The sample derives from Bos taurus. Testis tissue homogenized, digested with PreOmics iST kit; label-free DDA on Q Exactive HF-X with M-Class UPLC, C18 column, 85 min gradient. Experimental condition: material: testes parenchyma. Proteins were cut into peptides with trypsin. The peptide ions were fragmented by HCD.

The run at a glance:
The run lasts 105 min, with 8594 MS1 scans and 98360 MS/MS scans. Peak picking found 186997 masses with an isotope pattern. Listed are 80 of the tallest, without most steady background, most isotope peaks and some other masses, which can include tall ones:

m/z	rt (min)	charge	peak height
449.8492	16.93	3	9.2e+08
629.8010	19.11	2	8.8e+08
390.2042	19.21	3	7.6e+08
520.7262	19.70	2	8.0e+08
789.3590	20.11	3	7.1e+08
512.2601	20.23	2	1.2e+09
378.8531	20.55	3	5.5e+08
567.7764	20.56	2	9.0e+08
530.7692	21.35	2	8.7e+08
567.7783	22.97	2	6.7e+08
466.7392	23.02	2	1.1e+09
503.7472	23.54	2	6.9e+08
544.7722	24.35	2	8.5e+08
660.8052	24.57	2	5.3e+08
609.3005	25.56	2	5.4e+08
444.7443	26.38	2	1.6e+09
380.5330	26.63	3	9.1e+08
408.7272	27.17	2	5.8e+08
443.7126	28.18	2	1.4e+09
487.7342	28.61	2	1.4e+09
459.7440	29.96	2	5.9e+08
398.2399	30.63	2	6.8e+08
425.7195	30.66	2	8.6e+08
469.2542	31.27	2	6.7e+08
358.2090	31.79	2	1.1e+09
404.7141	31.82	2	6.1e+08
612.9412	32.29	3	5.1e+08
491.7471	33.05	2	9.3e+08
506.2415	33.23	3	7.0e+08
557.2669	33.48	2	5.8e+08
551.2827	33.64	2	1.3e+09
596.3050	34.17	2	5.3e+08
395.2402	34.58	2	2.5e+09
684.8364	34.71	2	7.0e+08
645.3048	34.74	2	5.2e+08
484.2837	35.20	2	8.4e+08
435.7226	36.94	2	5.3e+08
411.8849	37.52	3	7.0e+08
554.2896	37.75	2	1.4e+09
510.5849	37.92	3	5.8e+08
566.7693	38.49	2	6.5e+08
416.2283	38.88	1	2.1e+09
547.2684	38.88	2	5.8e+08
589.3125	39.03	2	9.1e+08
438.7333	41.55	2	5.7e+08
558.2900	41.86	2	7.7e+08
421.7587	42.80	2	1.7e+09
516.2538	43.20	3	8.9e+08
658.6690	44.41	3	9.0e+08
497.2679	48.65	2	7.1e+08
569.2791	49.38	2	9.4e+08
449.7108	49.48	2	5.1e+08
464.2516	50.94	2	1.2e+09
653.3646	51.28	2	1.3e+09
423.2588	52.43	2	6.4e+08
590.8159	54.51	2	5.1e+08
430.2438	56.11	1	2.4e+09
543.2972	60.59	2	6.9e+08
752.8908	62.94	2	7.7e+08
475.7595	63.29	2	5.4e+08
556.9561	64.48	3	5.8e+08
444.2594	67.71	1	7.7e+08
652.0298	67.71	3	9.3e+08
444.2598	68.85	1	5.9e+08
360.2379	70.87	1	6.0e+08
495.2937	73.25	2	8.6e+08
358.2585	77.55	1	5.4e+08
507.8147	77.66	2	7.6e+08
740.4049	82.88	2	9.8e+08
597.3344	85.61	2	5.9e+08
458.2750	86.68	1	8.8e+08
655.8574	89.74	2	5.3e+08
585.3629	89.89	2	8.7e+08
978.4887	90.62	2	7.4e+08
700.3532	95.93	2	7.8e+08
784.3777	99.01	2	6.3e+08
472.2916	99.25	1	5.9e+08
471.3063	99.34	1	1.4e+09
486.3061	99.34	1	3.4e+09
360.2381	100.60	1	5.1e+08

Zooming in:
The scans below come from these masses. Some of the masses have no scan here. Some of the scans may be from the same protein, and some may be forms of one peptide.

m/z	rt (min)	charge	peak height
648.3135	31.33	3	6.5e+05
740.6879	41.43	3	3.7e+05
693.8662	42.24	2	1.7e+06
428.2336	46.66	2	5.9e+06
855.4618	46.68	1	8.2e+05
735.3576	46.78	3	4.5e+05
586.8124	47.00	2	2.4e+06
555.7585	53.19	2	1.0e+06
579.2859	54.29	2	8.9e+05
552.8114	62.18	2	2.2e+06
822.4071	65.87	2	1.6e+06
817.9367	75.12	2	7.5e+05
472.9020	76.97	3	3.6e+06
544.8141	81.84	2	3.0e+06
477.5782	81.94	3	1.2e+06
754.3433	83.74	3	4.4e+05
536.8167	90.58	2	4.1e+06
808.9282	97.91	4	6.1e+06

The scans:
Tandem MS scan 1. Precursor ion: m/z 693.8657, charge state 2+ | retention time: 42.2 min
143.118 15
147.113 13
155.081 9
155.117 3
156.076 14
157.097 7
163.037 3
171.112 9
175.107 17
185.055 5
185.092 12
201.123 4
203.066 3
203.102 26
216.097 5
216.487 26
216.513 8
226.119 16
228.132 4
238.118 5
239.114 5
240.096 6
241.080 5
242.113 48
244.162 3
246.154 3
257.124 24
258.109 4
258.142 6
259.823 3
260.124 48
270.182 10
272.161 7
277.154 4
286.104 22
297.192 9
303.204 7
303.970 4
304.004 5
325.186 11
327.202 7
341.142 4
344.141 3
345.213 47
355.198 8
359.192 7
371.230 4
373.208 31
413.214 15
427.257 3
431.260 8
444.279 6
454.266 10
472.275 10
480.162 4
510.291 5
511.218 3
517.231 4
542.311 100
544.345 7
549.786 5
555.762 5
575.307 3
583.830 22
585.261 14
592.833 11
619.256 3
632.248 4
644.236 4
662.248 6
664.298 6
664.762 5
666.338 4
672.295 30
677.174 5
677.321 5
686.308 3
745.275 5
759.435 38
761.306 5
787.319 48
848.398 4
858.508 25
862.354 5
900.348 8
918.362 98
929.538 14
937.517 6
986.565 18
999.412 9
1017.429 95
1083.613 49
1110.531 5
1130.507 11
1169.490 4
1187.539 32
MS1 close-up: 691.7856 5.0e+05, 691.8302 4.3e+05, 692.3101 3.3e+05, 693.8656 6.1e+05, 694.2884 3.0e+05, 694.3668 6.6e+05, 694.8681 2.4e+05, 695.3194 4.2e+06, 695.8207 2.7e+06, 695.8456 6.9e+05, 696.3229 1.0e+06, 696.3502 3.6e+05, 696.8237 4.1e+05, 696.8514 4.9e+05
Rank 1: DSTPGAVSQIQGVK (0.99)
Source protein: Anion exchange protein (SLC4A1, Q9XSW5)
Peak labels: y1+ at 147.11, y3+ at 303.20, y4+ at 431.26, y5+ at 544.35, y7+ at 759.44, y8+ at 858.51, y9+ at 929.54, y10+ at 986.57, y11+ at 1083.61, y11++ at 542.31, y12++ at 592.83, b2+ at 203.07, y12-H2O++ at 583.83, b2-H2O+ at 185.06, b3-H2O+ at 286.10, b6-H2O+ at 511.22, int. PGA at 226.12, int. GAV at 228.13, int. PGAV at 325.19

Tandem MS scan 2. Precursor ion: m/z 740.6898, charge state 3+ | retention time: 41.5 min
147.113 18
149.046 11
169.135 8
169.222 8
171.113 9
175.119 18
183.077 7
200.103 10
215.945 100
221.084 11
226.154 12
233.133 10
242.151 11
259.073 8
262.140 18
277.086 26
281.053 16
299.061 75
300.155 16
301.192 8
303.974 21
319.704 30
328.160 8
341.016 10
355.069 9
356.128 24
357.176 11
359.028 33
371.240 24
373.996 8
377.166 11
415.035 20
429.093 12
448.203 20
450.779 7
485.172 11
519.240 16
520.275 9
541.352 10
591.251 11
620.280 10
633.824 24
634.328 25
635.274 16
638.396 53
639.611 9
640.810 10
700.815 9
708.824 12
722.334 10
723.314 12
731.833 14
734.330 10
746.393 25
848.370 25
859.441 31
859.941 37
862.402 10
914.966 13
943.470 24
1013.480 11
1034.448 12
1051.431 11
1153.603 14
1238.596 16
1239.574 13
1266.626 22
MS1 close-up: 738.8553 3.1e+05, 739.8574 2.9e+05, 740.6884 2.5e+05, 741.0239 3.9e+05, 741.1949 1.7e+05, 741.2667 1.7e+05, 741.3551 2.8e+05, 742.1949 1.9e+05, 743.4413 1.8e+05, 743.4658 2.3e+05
Rank 1: EPM[+15.9949]EPEPKPEGSEEPAVPVR (0.90)
Source protein: Anion exchange protein (SLC4A1, Q9XSW5)
Peak labels: y1+ at 175.12, y3+ at 371.24, y5+ at 541.35, y6+ at 638.40, y6++ at 319.70, y12+ at 1266.63, y12++ at 633.82, y14++ at 746.39, y16++ at 859.44, y17-H2O++ at 914.97, b3-H2O+ at 356.13, b4-H2O+ at 485.17, b9-NH3+ at 1034.45, y12++ isotope at 634.33, y16++ isotope at 859.94

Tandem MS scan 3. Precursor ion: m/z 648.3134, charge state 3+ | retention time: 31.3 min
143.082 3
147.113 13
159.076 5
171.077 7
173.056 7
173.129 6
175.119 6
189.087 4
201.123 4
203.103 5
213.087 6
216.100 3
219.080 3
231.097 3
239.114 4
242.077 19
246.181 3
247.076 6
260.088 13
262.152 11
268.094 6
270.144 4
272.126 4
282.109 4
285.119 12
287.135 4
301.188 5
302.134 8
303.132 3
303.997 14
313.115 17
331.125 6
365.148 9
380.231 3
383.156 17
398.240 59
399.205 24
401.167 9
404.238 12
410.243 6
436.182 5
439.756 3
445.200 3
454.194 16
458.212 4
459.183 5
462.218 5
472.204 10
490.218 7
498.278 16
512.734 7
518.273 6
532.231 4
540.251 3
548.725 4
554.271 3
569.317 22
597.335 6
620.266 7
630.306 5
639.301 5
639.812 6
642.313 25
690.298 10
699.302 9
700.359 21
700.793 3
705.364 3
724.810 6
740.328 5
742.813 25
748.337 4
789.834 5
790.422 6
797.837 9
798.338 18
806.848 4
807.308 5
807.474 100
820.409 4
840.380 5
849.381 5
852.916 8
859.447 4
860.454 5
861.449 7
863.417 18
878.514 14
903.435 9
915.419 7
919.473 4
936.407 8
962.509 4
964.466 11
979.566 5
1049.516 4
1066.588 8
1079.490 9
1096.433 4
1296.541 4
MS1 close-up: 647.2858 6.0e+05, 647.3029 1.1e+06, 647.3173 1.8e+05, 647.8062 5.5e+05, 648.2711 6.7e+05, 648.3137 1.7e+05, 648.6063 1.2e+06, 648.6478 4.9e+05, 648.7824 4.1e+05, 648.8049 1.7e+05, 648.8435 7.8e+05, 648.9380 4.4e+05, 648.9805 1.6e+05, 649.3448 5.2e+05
Rank 1: HTTERDFHVDEQTTVK (0.90)
Source protein: Alpha-1-antiproteinase (SERPINA1, P34955)
Peak labels: y1+ at 147.11, y2+ at 246.18, y6+ at 705.36, y7+ at 820.41, y8+ at 919.47, y14++ at 852.92, y15++ at 903.44, b2+ at 239.11, b6+ at 740.33, b8++ at 512.73, b12++ at 748.34, b14++ at 849.38, b14-H2O++ at 840.38, prec-H2O+++ at 642.31
Likely interfering peptide: GDSAQSTGC[+57.0215]DTYMAVHSR (3+, m/z 648.27): b2+ at 173.06, y1+ at 175.12, b3+ at 260.09, y2+ at 262.15, b4+ at 331.13, b5+ at 459.18, y4+ at 498.28, y5+ at 569.32, y6+ at 700.36, y7+ at 863.42, y8+ at 964.47, y9+ at 1079.49, y11+ at 1296.54

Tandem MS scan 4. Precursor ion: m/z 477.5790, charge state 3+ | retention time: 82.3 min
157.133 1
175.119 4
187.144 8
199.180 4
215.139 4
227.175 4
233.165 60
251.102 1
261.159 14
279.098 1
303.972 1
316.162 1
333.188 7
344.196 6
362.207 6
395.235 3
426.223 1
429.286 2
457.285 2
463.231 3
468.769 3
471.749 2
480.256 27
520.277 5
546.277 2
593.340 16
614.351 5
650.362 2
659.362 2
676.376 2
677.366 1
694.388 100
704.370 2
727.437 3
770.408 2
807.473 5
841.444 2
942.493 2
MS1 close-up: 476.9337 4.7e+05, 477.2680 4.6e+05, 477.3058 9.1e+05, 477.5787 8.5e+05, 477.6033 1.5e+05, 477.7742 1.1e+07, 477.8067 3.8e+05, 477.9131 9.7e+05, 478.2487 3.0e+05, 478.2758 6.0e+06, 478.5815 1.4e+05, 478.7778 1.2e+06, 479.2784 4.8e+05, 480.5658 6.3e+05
Rank 1: YDIPPWLAYHR (0.90)
Source protein: Cholesterol side-chain cleavage enzyme, mitochondrial (CYP11A1, P00189)
Peak labels: y1+ at 175.12, y4+ at 546.28, y5+ at 659.36, y7+ at 942.49, y7++ at 471.75, y8++ at 520.28, b2+ at 279.10, a2+ at 251.10
Likely interfering peptide: FITIFGTR (2+, m/z 477.77): b2+ at 261.16, y3+ at 333.19, b3+ at 362.21, y4+ at 480.26, y5+ at 593.34, y6+ at 694.39, y7+ at 807.47

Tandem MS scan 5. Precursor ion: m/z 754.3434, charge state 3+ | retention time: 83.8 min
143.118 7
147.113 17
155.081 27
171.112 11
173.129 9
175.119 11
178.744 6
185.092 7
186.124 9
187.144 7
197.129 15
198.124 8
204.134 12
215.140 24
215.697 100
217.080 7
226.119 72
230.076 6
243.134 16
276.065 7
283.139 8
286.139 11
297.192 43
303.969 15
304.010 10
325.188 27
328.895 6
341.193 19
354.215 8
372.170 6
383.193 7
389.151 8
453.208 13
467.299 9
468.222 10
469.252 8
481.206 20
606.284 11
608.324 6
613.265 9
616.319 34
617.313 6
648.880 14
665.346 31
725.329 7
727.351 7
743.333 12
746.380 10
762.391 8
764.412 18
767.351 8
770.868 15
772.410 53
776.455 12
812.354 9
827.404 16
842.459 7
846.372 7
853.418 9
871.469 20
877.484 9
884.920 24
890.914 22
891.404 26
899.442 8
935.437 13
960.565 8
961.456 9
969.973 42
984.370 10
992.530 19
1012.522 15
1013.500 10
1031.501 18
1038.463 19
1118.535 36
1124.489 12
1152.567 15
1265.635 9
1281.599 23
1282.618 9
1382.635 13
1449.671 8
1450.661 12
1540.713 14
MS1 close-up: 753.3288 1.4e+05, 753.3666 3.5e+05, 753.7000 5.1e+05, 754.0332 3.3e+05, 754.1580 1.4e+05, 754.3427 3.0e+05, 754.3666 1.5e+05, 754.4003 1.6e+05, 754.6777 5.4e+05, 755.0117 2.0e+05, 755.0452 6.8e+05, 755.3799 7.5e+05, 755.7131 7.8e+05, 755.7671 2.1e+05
Rank 1: DDLHPSFPEVSFFHSEENK (0.90)
Source protein: Tyrosine-protein kinase receptor (INSR, F1MV64)
Peak labels: y1+ at 147.11, y5+ at 606.28, y6+ at 743.33, y6++ at 372.17, y9+ at 1124.49, y12+ at 1449.67, y12++ at 725.33, y15++ at 890.91, b4+ at 481.21, b7+ at 812.35, b9+ at 1038.46, b8-H2O+ at 891.40, a4+ at 453.21
Likely interfering peptide: GPAVGIDLGTTYSC[+57.0215]VGVFQHGK (3+, m/z 755.04): b2+ at 155.08, y2+ at 204.13, b3+ at 226.12, b4+ at 325.19, y3+ at 341.19, y4+ at 469.25, y5+ at 616.32, y7+ at 772.41, y11+ at 1281.60

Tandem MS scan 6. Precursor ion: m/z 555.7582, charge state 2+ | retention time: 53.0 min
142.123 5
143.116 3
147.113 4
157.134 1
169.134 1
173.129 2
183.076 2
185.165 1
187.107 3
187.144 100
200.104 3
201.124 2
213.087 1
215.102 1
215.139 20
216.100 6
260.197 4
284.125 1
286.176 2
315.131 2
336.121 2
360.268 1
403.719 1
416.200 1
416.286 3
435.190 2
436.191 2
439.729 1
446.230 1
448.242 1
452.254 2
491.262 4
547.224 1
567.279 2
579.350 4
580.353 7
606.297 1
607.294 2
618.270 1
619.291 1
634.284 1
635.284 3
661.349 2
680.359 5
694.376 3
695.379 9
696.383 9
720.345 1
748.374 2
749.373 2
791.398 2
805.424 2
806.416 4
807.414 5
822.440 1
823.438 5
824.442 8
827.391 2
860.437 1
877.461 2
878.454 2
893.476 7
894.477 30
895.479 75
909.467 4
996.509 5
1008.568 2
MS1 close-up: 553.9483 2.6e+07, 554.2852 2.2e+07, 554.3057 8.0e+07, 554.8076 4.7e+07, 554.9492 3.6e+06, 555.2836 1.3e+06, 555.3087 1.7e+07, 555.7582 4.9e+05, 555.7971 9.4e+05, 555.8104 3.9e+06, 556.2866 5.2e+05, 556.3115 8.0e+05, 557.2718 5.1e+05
Rank 1: DPAFFSSPDK (0.90)
Source protein: Cholesterol side-chain cleavage enzyme, mitochondrial (CYP11A1, P00189)
Peak labels: y1+ at 147.11, y4+ at 446.23, y7+ at 827.39, b2+ at 213.09, b3+ at 284.13
Likely interfering peptide: TIAQDYGVLK (2+, m/z 554.30): b2+ at 215.14, y2+ at 260.20, b3+ at 286.18, y4+ at 416.29, y5+ at 579.35, y6+ at 694.38, y7+ at 822.44, y8+ at 893.48

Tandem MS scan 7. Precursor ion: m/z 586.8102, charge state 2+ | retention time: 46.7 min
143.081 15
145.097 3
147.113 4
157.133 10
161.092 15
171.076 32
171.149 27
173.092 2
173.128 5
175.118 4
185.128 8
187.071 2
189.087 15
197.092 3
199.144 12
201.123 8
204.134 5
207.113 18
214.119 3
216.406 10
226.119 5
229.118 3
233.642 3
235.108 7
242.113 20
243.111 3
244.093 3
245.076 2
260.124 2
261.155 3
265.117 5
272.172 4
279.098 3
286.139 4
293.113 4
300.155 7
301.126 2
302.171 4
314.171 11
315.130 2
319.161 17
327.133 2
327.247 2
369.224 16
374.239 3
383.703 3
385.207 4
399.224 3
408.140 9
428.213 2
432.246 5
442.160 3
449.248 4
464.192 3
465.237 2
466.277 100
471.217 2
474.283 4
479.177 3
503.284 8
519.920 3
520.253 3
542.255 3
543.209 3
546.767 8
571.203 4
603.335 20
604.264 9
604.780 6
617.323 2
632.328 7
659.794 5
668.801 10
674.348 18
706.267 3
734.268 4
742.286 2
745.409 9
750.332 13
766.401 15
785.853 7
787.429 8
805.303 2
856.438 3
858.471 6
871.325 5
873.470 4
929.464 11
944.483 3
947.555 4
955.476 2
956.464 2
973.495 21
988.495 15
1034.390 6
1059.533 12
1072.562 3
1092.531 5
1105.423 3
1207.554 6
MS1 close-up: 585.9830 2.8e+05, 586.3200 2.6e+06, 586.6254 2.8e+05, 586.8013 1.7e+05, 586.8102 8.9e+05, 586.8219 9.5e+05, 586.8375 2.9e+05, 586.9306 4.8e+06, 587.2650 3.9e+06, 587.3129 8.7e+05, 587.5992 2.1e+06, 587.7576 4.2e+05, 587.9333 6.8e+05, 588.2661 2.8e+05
Rank 1: IADQLEELNK (0.90)
Source protein: BAG family molecular chaperone regulator 1 (BAG1, A0AAA9S5M1)
Peak labels: y1+ at 147.11, y2+ at 261.16, y3+ at 374.24, y4+ at 503.28, y5+ at 632.33, y6+ at 745.41, y7+ at 873.47, y8+ at 988.50, y9+ at 1059.53, b2+ at 185.13, b3+ at 300.16, b4+ at 428.21, y7-NH3+ at 856.44, a2+ at 157.13
Likely interfering peptide: VVDALGNAIDGK (2+, m/z 586.32): b2+ at 199.14, y2+ at 204.13, b3+ at 314.17, y3+ at 319.16, b4+ at 385.21, y4+ at 432.25, y6+ at 617.32, y7+ at 674.35, y8+ at 787.43, y9+ at 858.47, y10+ at 973.50, y11+ at 1072.56

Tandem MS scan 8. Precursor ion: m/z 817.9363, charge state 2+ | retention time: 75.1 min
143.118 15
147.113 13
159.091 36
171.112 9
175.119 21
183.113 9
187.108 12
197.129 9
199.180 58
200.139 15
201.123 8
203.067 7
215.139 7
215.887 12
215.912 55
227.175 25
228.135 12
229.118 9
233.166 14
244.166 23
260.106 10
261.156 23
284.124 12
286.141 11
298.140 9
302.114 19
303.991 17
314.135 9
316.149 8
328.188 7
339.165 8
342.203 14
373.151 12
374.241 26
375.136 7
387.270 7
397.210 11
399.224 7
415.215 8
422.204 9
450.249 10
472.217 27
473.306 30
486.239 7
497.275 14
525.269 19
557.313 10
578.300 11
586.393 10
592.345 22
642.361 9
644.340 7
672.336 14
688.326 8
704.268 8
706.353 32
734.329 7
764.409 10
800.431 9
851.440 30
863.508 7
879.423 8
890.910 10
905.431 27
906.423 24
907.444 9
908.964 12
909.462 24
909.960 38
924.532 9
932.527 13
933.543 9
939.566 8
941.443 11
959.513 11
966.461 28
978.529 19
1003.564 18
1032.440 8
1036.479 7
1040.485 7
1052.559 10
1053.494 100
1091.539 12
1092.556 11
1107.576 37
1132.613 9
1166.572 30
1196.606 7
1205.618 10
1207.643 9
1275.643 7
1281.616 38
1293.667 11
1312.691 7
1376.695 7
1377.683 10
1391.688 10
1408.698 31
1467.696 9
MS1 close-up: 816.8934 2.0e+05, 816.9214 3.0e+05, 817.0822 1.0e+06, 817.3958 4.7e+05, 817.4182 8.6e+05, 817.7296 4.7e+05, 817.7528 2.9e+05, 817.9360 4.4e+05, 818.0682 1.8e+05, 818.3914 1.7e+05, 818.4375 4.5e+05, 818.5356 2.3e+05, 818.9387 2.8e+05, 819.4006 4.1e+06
Rank 1: ILDSVEDNYIVLNK (0.99)
Source protein: Tyrosine-protein kinase receptor (INSR, F1MV64)
Peak labels: y1+ at 147.11, y2+ at 261.16, y3+ at 374.24, y4+ at 473.31, y5+ at 586.39, y7+ at 863.51, y8+ at 978.53, y9+ at 1107.58, y11+ at 1293.67, y12+ at 1408.70, b2+ at 227.18, b3+ at 342.20, a2+ at 199.18, int. LDS-H2O at 298.14, int. LDS at 316.15
Likely interfering peptide: VC[+57.0215]DEEALLGM[+15.9949]DLVR (2+, m/z 818.39): y1+ at 175.12, b2+ at 260.11, b3+ at 375.14, y3+ at 387.27, y6+ at 706.35, y8+ at 932.53, y9+ at 1003.56, y10+ at 1132.61

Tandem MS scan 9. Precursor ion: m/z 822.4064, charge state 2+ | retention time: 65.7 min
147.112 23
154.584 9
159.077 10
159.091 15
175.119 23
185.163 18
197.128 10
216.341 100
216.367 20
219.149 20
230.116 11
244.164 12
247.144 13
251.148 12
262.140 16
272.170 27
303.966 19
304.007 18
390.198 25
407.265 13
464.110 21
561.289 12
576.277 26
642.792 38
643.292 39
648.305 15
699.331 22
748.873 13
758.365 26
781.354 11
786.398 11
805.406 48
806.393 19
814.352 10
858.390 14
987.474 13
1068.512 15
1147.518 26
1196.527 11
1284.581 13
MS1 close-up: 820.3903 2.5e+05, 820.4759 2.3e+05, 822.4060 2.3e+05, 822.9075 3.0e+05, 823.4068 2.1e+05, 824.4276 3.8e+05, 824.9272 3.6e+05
Rank 1: FVIHC[+57.0215]NSPIWGADK (0.99)
Source protein: Core histone macro-H2A (MACROH2A1, A0AAA9TLZ5)
Peak labels: y1+ at 147.11, y2+ at 262.14, y4+ at 390.20, y5+ at 576.28, y9+ at 987.47, y10+ at 1147.52, y11+ at 1284.58, y11++ at 642.79, y12++ at 699.33, y13++ at 748.87, b2+ at 247.14, b7+ at 858.39, b9+ at 1068.51, a2+ at 219.15, immonium W at 159.09, y11++ isotope at 643.29

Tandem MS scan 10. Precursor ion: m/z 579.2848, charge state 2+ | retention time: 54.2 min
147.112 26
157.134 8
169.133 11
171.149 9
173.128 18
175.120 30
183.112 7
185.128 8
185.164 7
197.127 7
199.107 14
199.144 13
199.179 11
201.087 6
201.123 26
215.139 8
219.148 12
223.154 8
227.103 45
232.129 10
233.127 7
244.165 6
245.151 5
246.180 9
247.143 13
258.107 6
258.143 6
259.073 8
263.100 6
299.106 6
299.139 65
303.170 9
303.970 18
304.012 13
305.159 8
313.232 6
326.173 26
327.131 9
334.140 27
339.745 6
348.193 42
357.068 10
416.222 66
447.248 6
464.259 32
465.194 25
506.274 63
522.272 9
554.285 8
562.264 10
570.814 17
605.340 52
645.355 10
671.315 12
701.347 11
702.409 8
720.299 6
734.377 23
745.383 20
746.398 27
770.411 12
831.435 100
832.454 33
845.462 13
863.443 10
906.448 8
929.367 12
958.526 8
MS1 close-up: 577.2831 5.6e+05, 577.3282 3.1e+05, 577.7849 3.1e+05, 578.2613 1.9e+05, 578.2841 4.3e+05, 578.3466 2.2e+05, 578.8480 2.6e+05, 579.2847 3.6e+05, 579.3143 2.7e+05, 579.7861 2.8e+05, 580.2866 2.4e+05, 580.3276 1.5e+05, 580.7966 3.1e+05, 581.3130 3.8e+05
Rank 1: YYPEVPYAR (0.98)
Source protein: Anion exchange protein (SLC4A1, Q9XSW5)
Peak labels: y1+ at 175.12, y4+ at 506.27, y5+ at 605.34, y5++ at 303.17, y6+ at 734.38, y7+ at 831.44, y7++ at 416.22, b2+ at 327.13, a2+ at 299.14, int. PEV at 326.17

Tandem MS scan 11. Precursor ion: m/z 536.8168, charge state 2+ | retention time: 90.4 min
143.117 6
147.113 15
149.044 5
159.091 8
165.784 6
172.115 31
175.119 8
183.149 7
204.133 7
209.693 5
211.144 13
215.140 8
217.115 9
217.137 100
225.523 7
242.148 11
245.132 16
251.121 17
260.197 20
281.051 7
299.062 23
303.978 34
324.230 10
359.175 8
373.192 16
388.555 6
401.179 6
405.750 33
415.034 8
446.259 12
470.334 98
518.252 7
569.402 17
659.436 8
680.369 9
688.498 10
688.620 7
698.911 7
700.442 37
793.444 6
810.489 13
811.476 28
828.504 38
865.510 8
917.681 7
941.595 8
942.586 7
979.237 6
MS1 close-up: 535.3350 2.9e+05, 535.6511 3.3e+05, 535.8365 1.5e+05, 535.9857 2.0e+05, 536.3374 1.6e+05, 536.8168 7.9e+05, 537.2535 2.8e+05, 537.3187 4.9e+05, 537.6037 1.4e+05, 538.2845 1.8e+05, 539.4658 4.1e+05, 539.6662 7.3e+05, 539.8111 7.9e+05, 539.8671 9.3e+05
Rank 1: MLQMVPLLK (0.99)
Source protein: Cholesterol side-chain cleavage enzyme, mitochondrial (CYP11A1, P00189)
Peak labels: y1+ at 147.11, y2+ at 260.20, y4+ at 470.33, y5+ at 569.40, y6+ at 700.44, y7+ at 828.50, y8+ at 941.60, b2+ at 245.13, b3+ at 373.19, y7-NH3+ at 811.48, a2+ at 217.14, int. PL-CO at 183.15, int. PL at 211.14, int. LQ at 242.15, int. PLL at 324.23, int. QMV at 359.18

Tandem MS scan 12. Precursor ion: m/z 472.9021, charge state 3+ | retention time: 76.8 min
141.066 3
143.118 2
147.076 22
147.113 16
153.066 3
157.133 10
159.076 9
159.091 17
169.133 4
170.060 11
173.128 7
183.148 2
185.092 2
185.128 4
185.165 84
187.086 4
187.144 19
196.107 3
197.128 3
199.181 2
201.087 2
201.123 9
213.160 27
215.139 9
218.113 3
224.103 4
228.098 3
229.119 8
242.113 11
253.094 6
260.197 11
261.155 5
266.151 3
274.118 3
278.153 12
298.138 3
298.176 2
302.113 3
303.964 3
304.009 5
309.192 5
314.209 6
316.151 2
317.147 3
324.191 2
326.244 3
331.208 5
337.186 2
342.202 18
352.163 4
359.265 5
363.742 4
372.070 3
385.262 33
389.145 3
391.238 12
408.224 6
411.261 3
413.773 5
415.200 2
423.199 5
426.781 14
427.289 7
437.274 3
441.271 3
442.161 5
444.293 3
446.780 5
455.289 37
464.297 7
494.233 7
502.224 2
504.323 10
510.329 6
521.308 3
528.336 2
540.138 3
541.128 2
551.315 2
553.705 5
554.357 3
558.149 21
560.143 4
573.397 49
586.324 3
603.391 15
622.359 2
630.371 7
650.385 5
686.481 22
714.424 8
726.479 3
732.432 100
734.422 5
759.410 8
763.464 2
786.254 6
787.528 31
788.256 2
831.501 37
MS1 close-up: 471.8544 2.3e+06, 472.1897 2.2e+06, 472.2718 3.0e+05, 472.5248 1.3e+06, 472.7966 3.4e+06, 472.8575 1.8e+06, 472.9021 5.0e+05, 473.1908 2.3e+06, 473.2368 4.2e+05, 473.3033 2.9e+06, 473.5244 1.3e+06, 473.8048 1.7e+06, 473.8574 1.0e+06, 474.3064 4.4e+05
Rank 1: DHVAAWDTIFNK (0.90)
Source protein: Cholesterol side-chain cleavage enzyme, mitochondrial (CYP11A1, P00189)
Peak labels: y1+ at 147.11, y2+ at 261.16, y3+ at 408.22, y4+ at 521.31, y5+ at 622.36, b2+ at 253.09, b3+ at 352.16, b4+ at 423.20, b5+ at 494.23, immonium W at 159.09
Likely interfering peptide: IVEVLLMK (2+, m/z 472.80): b2+ at 213.16, y2+ at 278.15, b3+ at 342.20, y3+ at 391.24, b4+ at 441.27, y4+ at 504.32, b5+ at 554.36, y5+ at 603.39, y6+ at 732.43, y7+ at 831.50

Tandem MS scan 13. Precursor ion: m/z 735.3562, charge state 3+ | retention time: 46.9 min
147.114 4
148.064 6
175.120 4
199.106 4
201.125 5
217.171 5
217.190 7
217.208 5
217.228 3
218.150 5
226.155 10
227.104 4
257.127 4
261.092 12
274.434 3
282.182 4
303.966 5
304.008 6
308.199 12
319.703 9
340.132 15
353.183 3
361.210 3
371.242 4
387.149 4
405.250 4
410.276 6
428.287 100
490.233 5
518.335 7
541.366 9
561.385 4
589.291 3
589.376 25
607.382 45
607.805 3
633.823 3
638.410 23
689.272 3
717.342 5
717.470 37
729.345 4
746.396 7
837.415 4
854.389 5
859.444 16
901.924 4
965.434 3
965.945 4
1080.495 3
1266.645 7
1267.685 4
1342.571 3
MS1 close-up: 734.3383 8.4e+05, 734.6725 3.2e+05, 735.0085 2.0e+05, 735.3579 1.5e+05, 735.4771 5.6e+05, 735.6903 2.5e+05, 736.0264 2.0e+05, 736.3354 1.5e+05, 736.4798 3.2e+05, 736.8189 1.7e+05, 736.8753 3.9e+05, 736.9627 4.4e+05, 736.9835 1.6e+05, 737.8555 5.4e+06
Compared with scan 2, this peptide measures about 16.00 Da lighter. Shared peaks include scan 2's y1+, y3+, y6++, y12+, y12++, y14++ and y16++.
Rank 1: EPMEPEPKPEGSEEPAVPVR (0.90)
Source protein: Anion exchange protein (SLC4A1, Q9XSW5)
Peak labels: y1+ at 175.12, y3+ at 371.24, y6++ at 319.70, y12+ at 1266.65, y12++ at 633.82, y14++ at 746.40, y16++ at 859.44, b2+ at 227.10, b18++ at 965.95, b3-H2O+ at 340.13, a2+ at 199.11

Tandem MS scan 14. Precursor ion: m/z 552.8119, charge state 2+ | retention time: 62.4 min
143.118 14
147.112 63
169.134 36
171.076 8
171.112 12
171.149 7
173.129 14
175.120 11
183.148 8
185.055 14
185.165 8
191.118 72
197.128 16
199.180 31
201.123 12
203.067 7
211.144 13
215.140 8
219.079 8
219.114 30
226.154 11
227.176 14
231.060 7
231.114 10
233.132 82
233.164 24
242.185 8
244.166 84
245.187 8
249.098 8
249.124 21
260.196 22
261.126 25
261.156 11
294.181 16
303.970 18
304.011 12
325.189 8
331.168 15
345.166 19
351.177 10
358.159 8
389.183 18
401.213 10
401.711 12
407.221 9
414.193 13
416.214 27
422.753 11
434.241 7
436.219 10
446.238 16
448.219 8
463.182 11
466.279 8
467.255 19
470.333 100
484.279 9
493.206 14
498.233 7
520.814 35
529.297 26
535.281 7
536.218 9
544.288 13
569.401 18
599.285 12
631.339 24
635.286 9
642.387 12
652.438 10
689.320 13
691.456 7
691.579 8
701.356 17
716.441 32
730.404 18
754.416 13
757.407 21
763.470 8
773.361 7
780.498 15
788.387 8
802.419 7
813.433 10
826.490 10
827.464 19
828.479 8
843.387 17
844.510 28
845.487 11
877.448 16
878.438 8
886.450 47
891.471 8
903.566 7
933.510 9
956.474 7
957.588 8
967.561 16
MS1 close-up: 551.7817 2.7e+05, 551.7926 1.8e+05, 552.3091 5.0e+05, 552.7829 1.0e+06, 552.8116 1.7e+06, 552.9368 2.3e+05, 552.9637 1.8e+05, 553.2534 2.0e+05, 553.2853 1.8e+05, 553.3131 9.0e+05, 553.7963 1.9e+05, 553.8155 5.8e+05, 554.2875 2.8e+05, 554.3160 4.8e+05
Against scan 11, this peptide measures about 31.99 Da heavier. The peaks in common include scan 11's y1+, y2+, y4+ and y5+.
Rank 1: M[+15.9949]LQM[+15.9949]VPLLK (0.99)
Source protein: Cholesterol side-chain cleavage enzyme, mitochondrial (CYP11A1, P00189)
Peak labels: y1+ at 147.11, y2+ at 260.20, y4+ at 470.33, y5+ at 569.40, y6+ at 716.44, y7+ at 844.51, y7++ at 422.75, y8+ at 957.59, b2+ at 261.13, b3+ at 389.18, b4+ at 536.22, b5+ at 635.29, y2-H2O+ at 242.19, y6-CH4SO+ at 652.44, y7-CH4SO+ at 780.50, y7-NH3+ at 827.46, b2-CH4SO+ at 197.13, b3-CH4SO+ at 325.19, a2+ at 233.13, prec-CH4SO++ at 520.81, prec-NH3++ at 544.29

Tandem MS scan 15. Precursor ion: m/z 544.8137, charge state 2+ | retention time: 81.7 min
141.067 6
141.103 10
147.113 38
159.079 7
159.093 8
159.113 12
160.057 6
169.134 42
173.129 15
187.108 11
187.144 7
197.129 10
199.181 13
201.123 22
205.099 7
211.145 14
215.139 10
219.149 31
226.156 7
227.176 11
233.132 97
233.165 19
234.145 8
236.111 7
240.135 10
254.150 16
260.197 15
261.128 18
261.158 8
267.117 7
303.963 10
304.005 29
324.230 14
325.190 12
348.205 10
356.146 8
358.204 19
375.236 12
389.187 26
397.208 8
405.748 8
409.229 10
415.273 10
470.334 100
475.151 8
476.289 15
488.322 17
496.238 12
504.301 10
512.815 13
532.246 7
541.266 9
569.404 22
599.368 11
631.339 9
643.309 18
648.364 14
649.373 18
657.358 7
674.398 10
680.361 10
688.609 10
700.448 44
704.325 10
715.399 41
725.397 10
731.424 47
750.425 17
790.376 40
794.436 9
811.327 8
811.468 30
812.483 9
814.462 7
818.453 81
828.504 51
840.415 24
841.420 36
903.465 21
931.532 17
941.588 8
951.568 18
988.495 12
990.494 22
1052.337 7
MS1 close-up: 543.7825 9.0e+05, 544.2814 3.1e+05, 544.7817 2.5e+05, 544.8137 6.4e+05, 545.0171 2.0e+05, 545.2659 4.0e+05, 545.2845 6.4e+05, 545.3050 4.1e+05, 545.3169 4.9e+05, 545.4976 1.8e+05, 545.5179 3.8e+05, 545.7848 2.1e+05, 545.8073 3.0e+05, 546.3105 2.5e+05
Against scan 14, this peptide measures about 16.00 Da lighter. The peaks in common include scan 14's b2+, b3+, y1+, y2+, y4+ and y5+. Shifted by that mass: scan 14's y6+ to 700.45, y7+ to 828.50, y8+ to 941.59.
Rank 1: M[+15.9949]LQMVPLLK (0.99)
Source protein: Cholesterol side-chain cleavage enzyme, mitochondrial (CYP11A1, P00189)
Peak labels: y1+ at 147.11, y2+ at 260.20, y4+ at 470.33, y5+ at 569.40, y6+ at 700.45, y7+ at 828.50, y8+ at 941.59, b2+ at 261.13, b3+ at 389.19, b2-CH4SO+ at 197.13, b3-CH4SO+ at 325.19, a2+ at 233.13, prec-CH4SO++ at 512.82, int. PLL at 324.23
Likely interfering peptide: GTLSGWILSR (2+, m/z 545.31): y3+ at 375.24, y4+ at 488.32, y5+ at 674.40, y6+ at 731.42, y7+ at 818.45, y8+ at 931.53

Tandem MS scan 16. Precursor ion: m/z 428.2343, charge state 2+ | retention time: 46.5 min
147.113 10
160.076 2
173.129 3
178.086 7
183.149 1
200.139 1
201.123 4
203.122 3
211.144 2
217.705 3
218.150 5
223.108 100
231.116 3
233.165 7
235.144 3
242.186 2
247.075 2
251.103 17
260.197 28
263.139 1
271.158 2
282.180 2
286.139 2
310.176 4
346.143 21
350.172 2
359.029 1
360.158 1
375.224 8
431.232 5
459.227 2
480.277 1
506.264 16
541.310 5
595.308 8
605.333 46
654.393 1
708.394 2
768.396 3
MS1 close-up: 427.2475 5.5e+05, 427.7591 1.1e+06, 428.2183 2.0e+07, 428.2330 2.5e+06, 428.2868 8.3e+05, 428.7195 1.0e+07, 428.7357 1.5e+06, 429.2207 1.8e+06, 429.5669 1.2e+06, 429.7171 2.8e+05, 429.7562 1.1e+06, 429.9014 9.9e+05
Rank 1: FIDAVYK (0.90)
Source protein: Cholesterol side-chain cleavage enzyme, mitochondrial (CYP11A1, P00189)
Peak labels: y1+ at 147.11, y2+ at 310.18, y4+ at 480.28, y5+ at 595.31, y6+ at 708.39, a2+ at 233.17
Likely interfering peptide: SYVMDIK (2+, m/z 428.22): b2+ at 251.10, y2+ at 260.20, b3+ at 350.17, y3+ at 375.22, y4+ at 506.26, y5+ at 605.33, y6+ at 768.40

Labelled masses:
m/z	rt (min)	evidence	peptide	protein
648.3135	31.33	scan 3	HTTERDFHVDEQTTVK	SERPINA1
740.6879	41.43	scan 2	EPM[+15.9949]EPEPKPEGSEEPAVPVR	SLC4A1
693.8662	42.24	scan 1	DSTPGAVSQIQGVK	SLC4A1
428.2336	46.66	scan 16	FIDAVYK	CYP11A1
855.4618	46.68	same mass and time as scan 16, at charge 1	FIDAVYK	CYP11A1
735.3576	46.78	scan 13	EPMEPEPKPEGSEEPAVPVR	SLC4A1
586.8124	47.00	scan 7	IADQLEELNK	BAG1
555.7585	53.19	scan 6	DPAFFSSPDK	CYP11A1
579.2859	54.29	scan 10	YYPEVPYAR	SLC4A1
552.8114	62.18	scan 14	M[+15.9949]LQM[+15.9949]VPLLK	CYP11A1
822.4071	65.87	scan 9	FVIHC[+57.0215]NSPIWGADK	MACROH2A1
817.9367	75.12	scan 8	ILDSVEDNYIVLNK	INSR
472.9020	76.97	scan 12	DHVAAWDTIFNK	CYP11A1
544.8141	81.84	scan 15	M[+15.9949]LQMVPLLK	CYP11A1
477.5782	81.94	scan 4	YDIPPWLAYHR	CYP11A1
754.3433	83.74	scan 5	DDLHPSFPEVSFFHSEENK	INSR
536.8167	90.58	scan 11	MLQMVPLLK	CYP11A1
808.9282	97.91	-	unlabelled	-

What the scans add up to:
- Scans 1, 2, 10 and 13: 3 peptides of Anion exchange protein (SLC4A1, Q9XSW5). These scans cover residues 258-277, 762-775 and 836-844 of its 930 residues.
- Scans 4, 6, 11, 12, 14, 15 and 16: 5 peptides of Cholesterol side-chain cleavage enzyme, mitochondrial (CYP11A1, P00189). These scans cover residues 121-131, 233-239, 265-276, 369-377 and 424-433 of its 520 residues.
- Scans 5 and 8: 2 peptides of Tyrosine-protein kinase receptor (INSR, F1MV64). These scans cover residues 163-176 and 1292-1310 of its 1382 residues.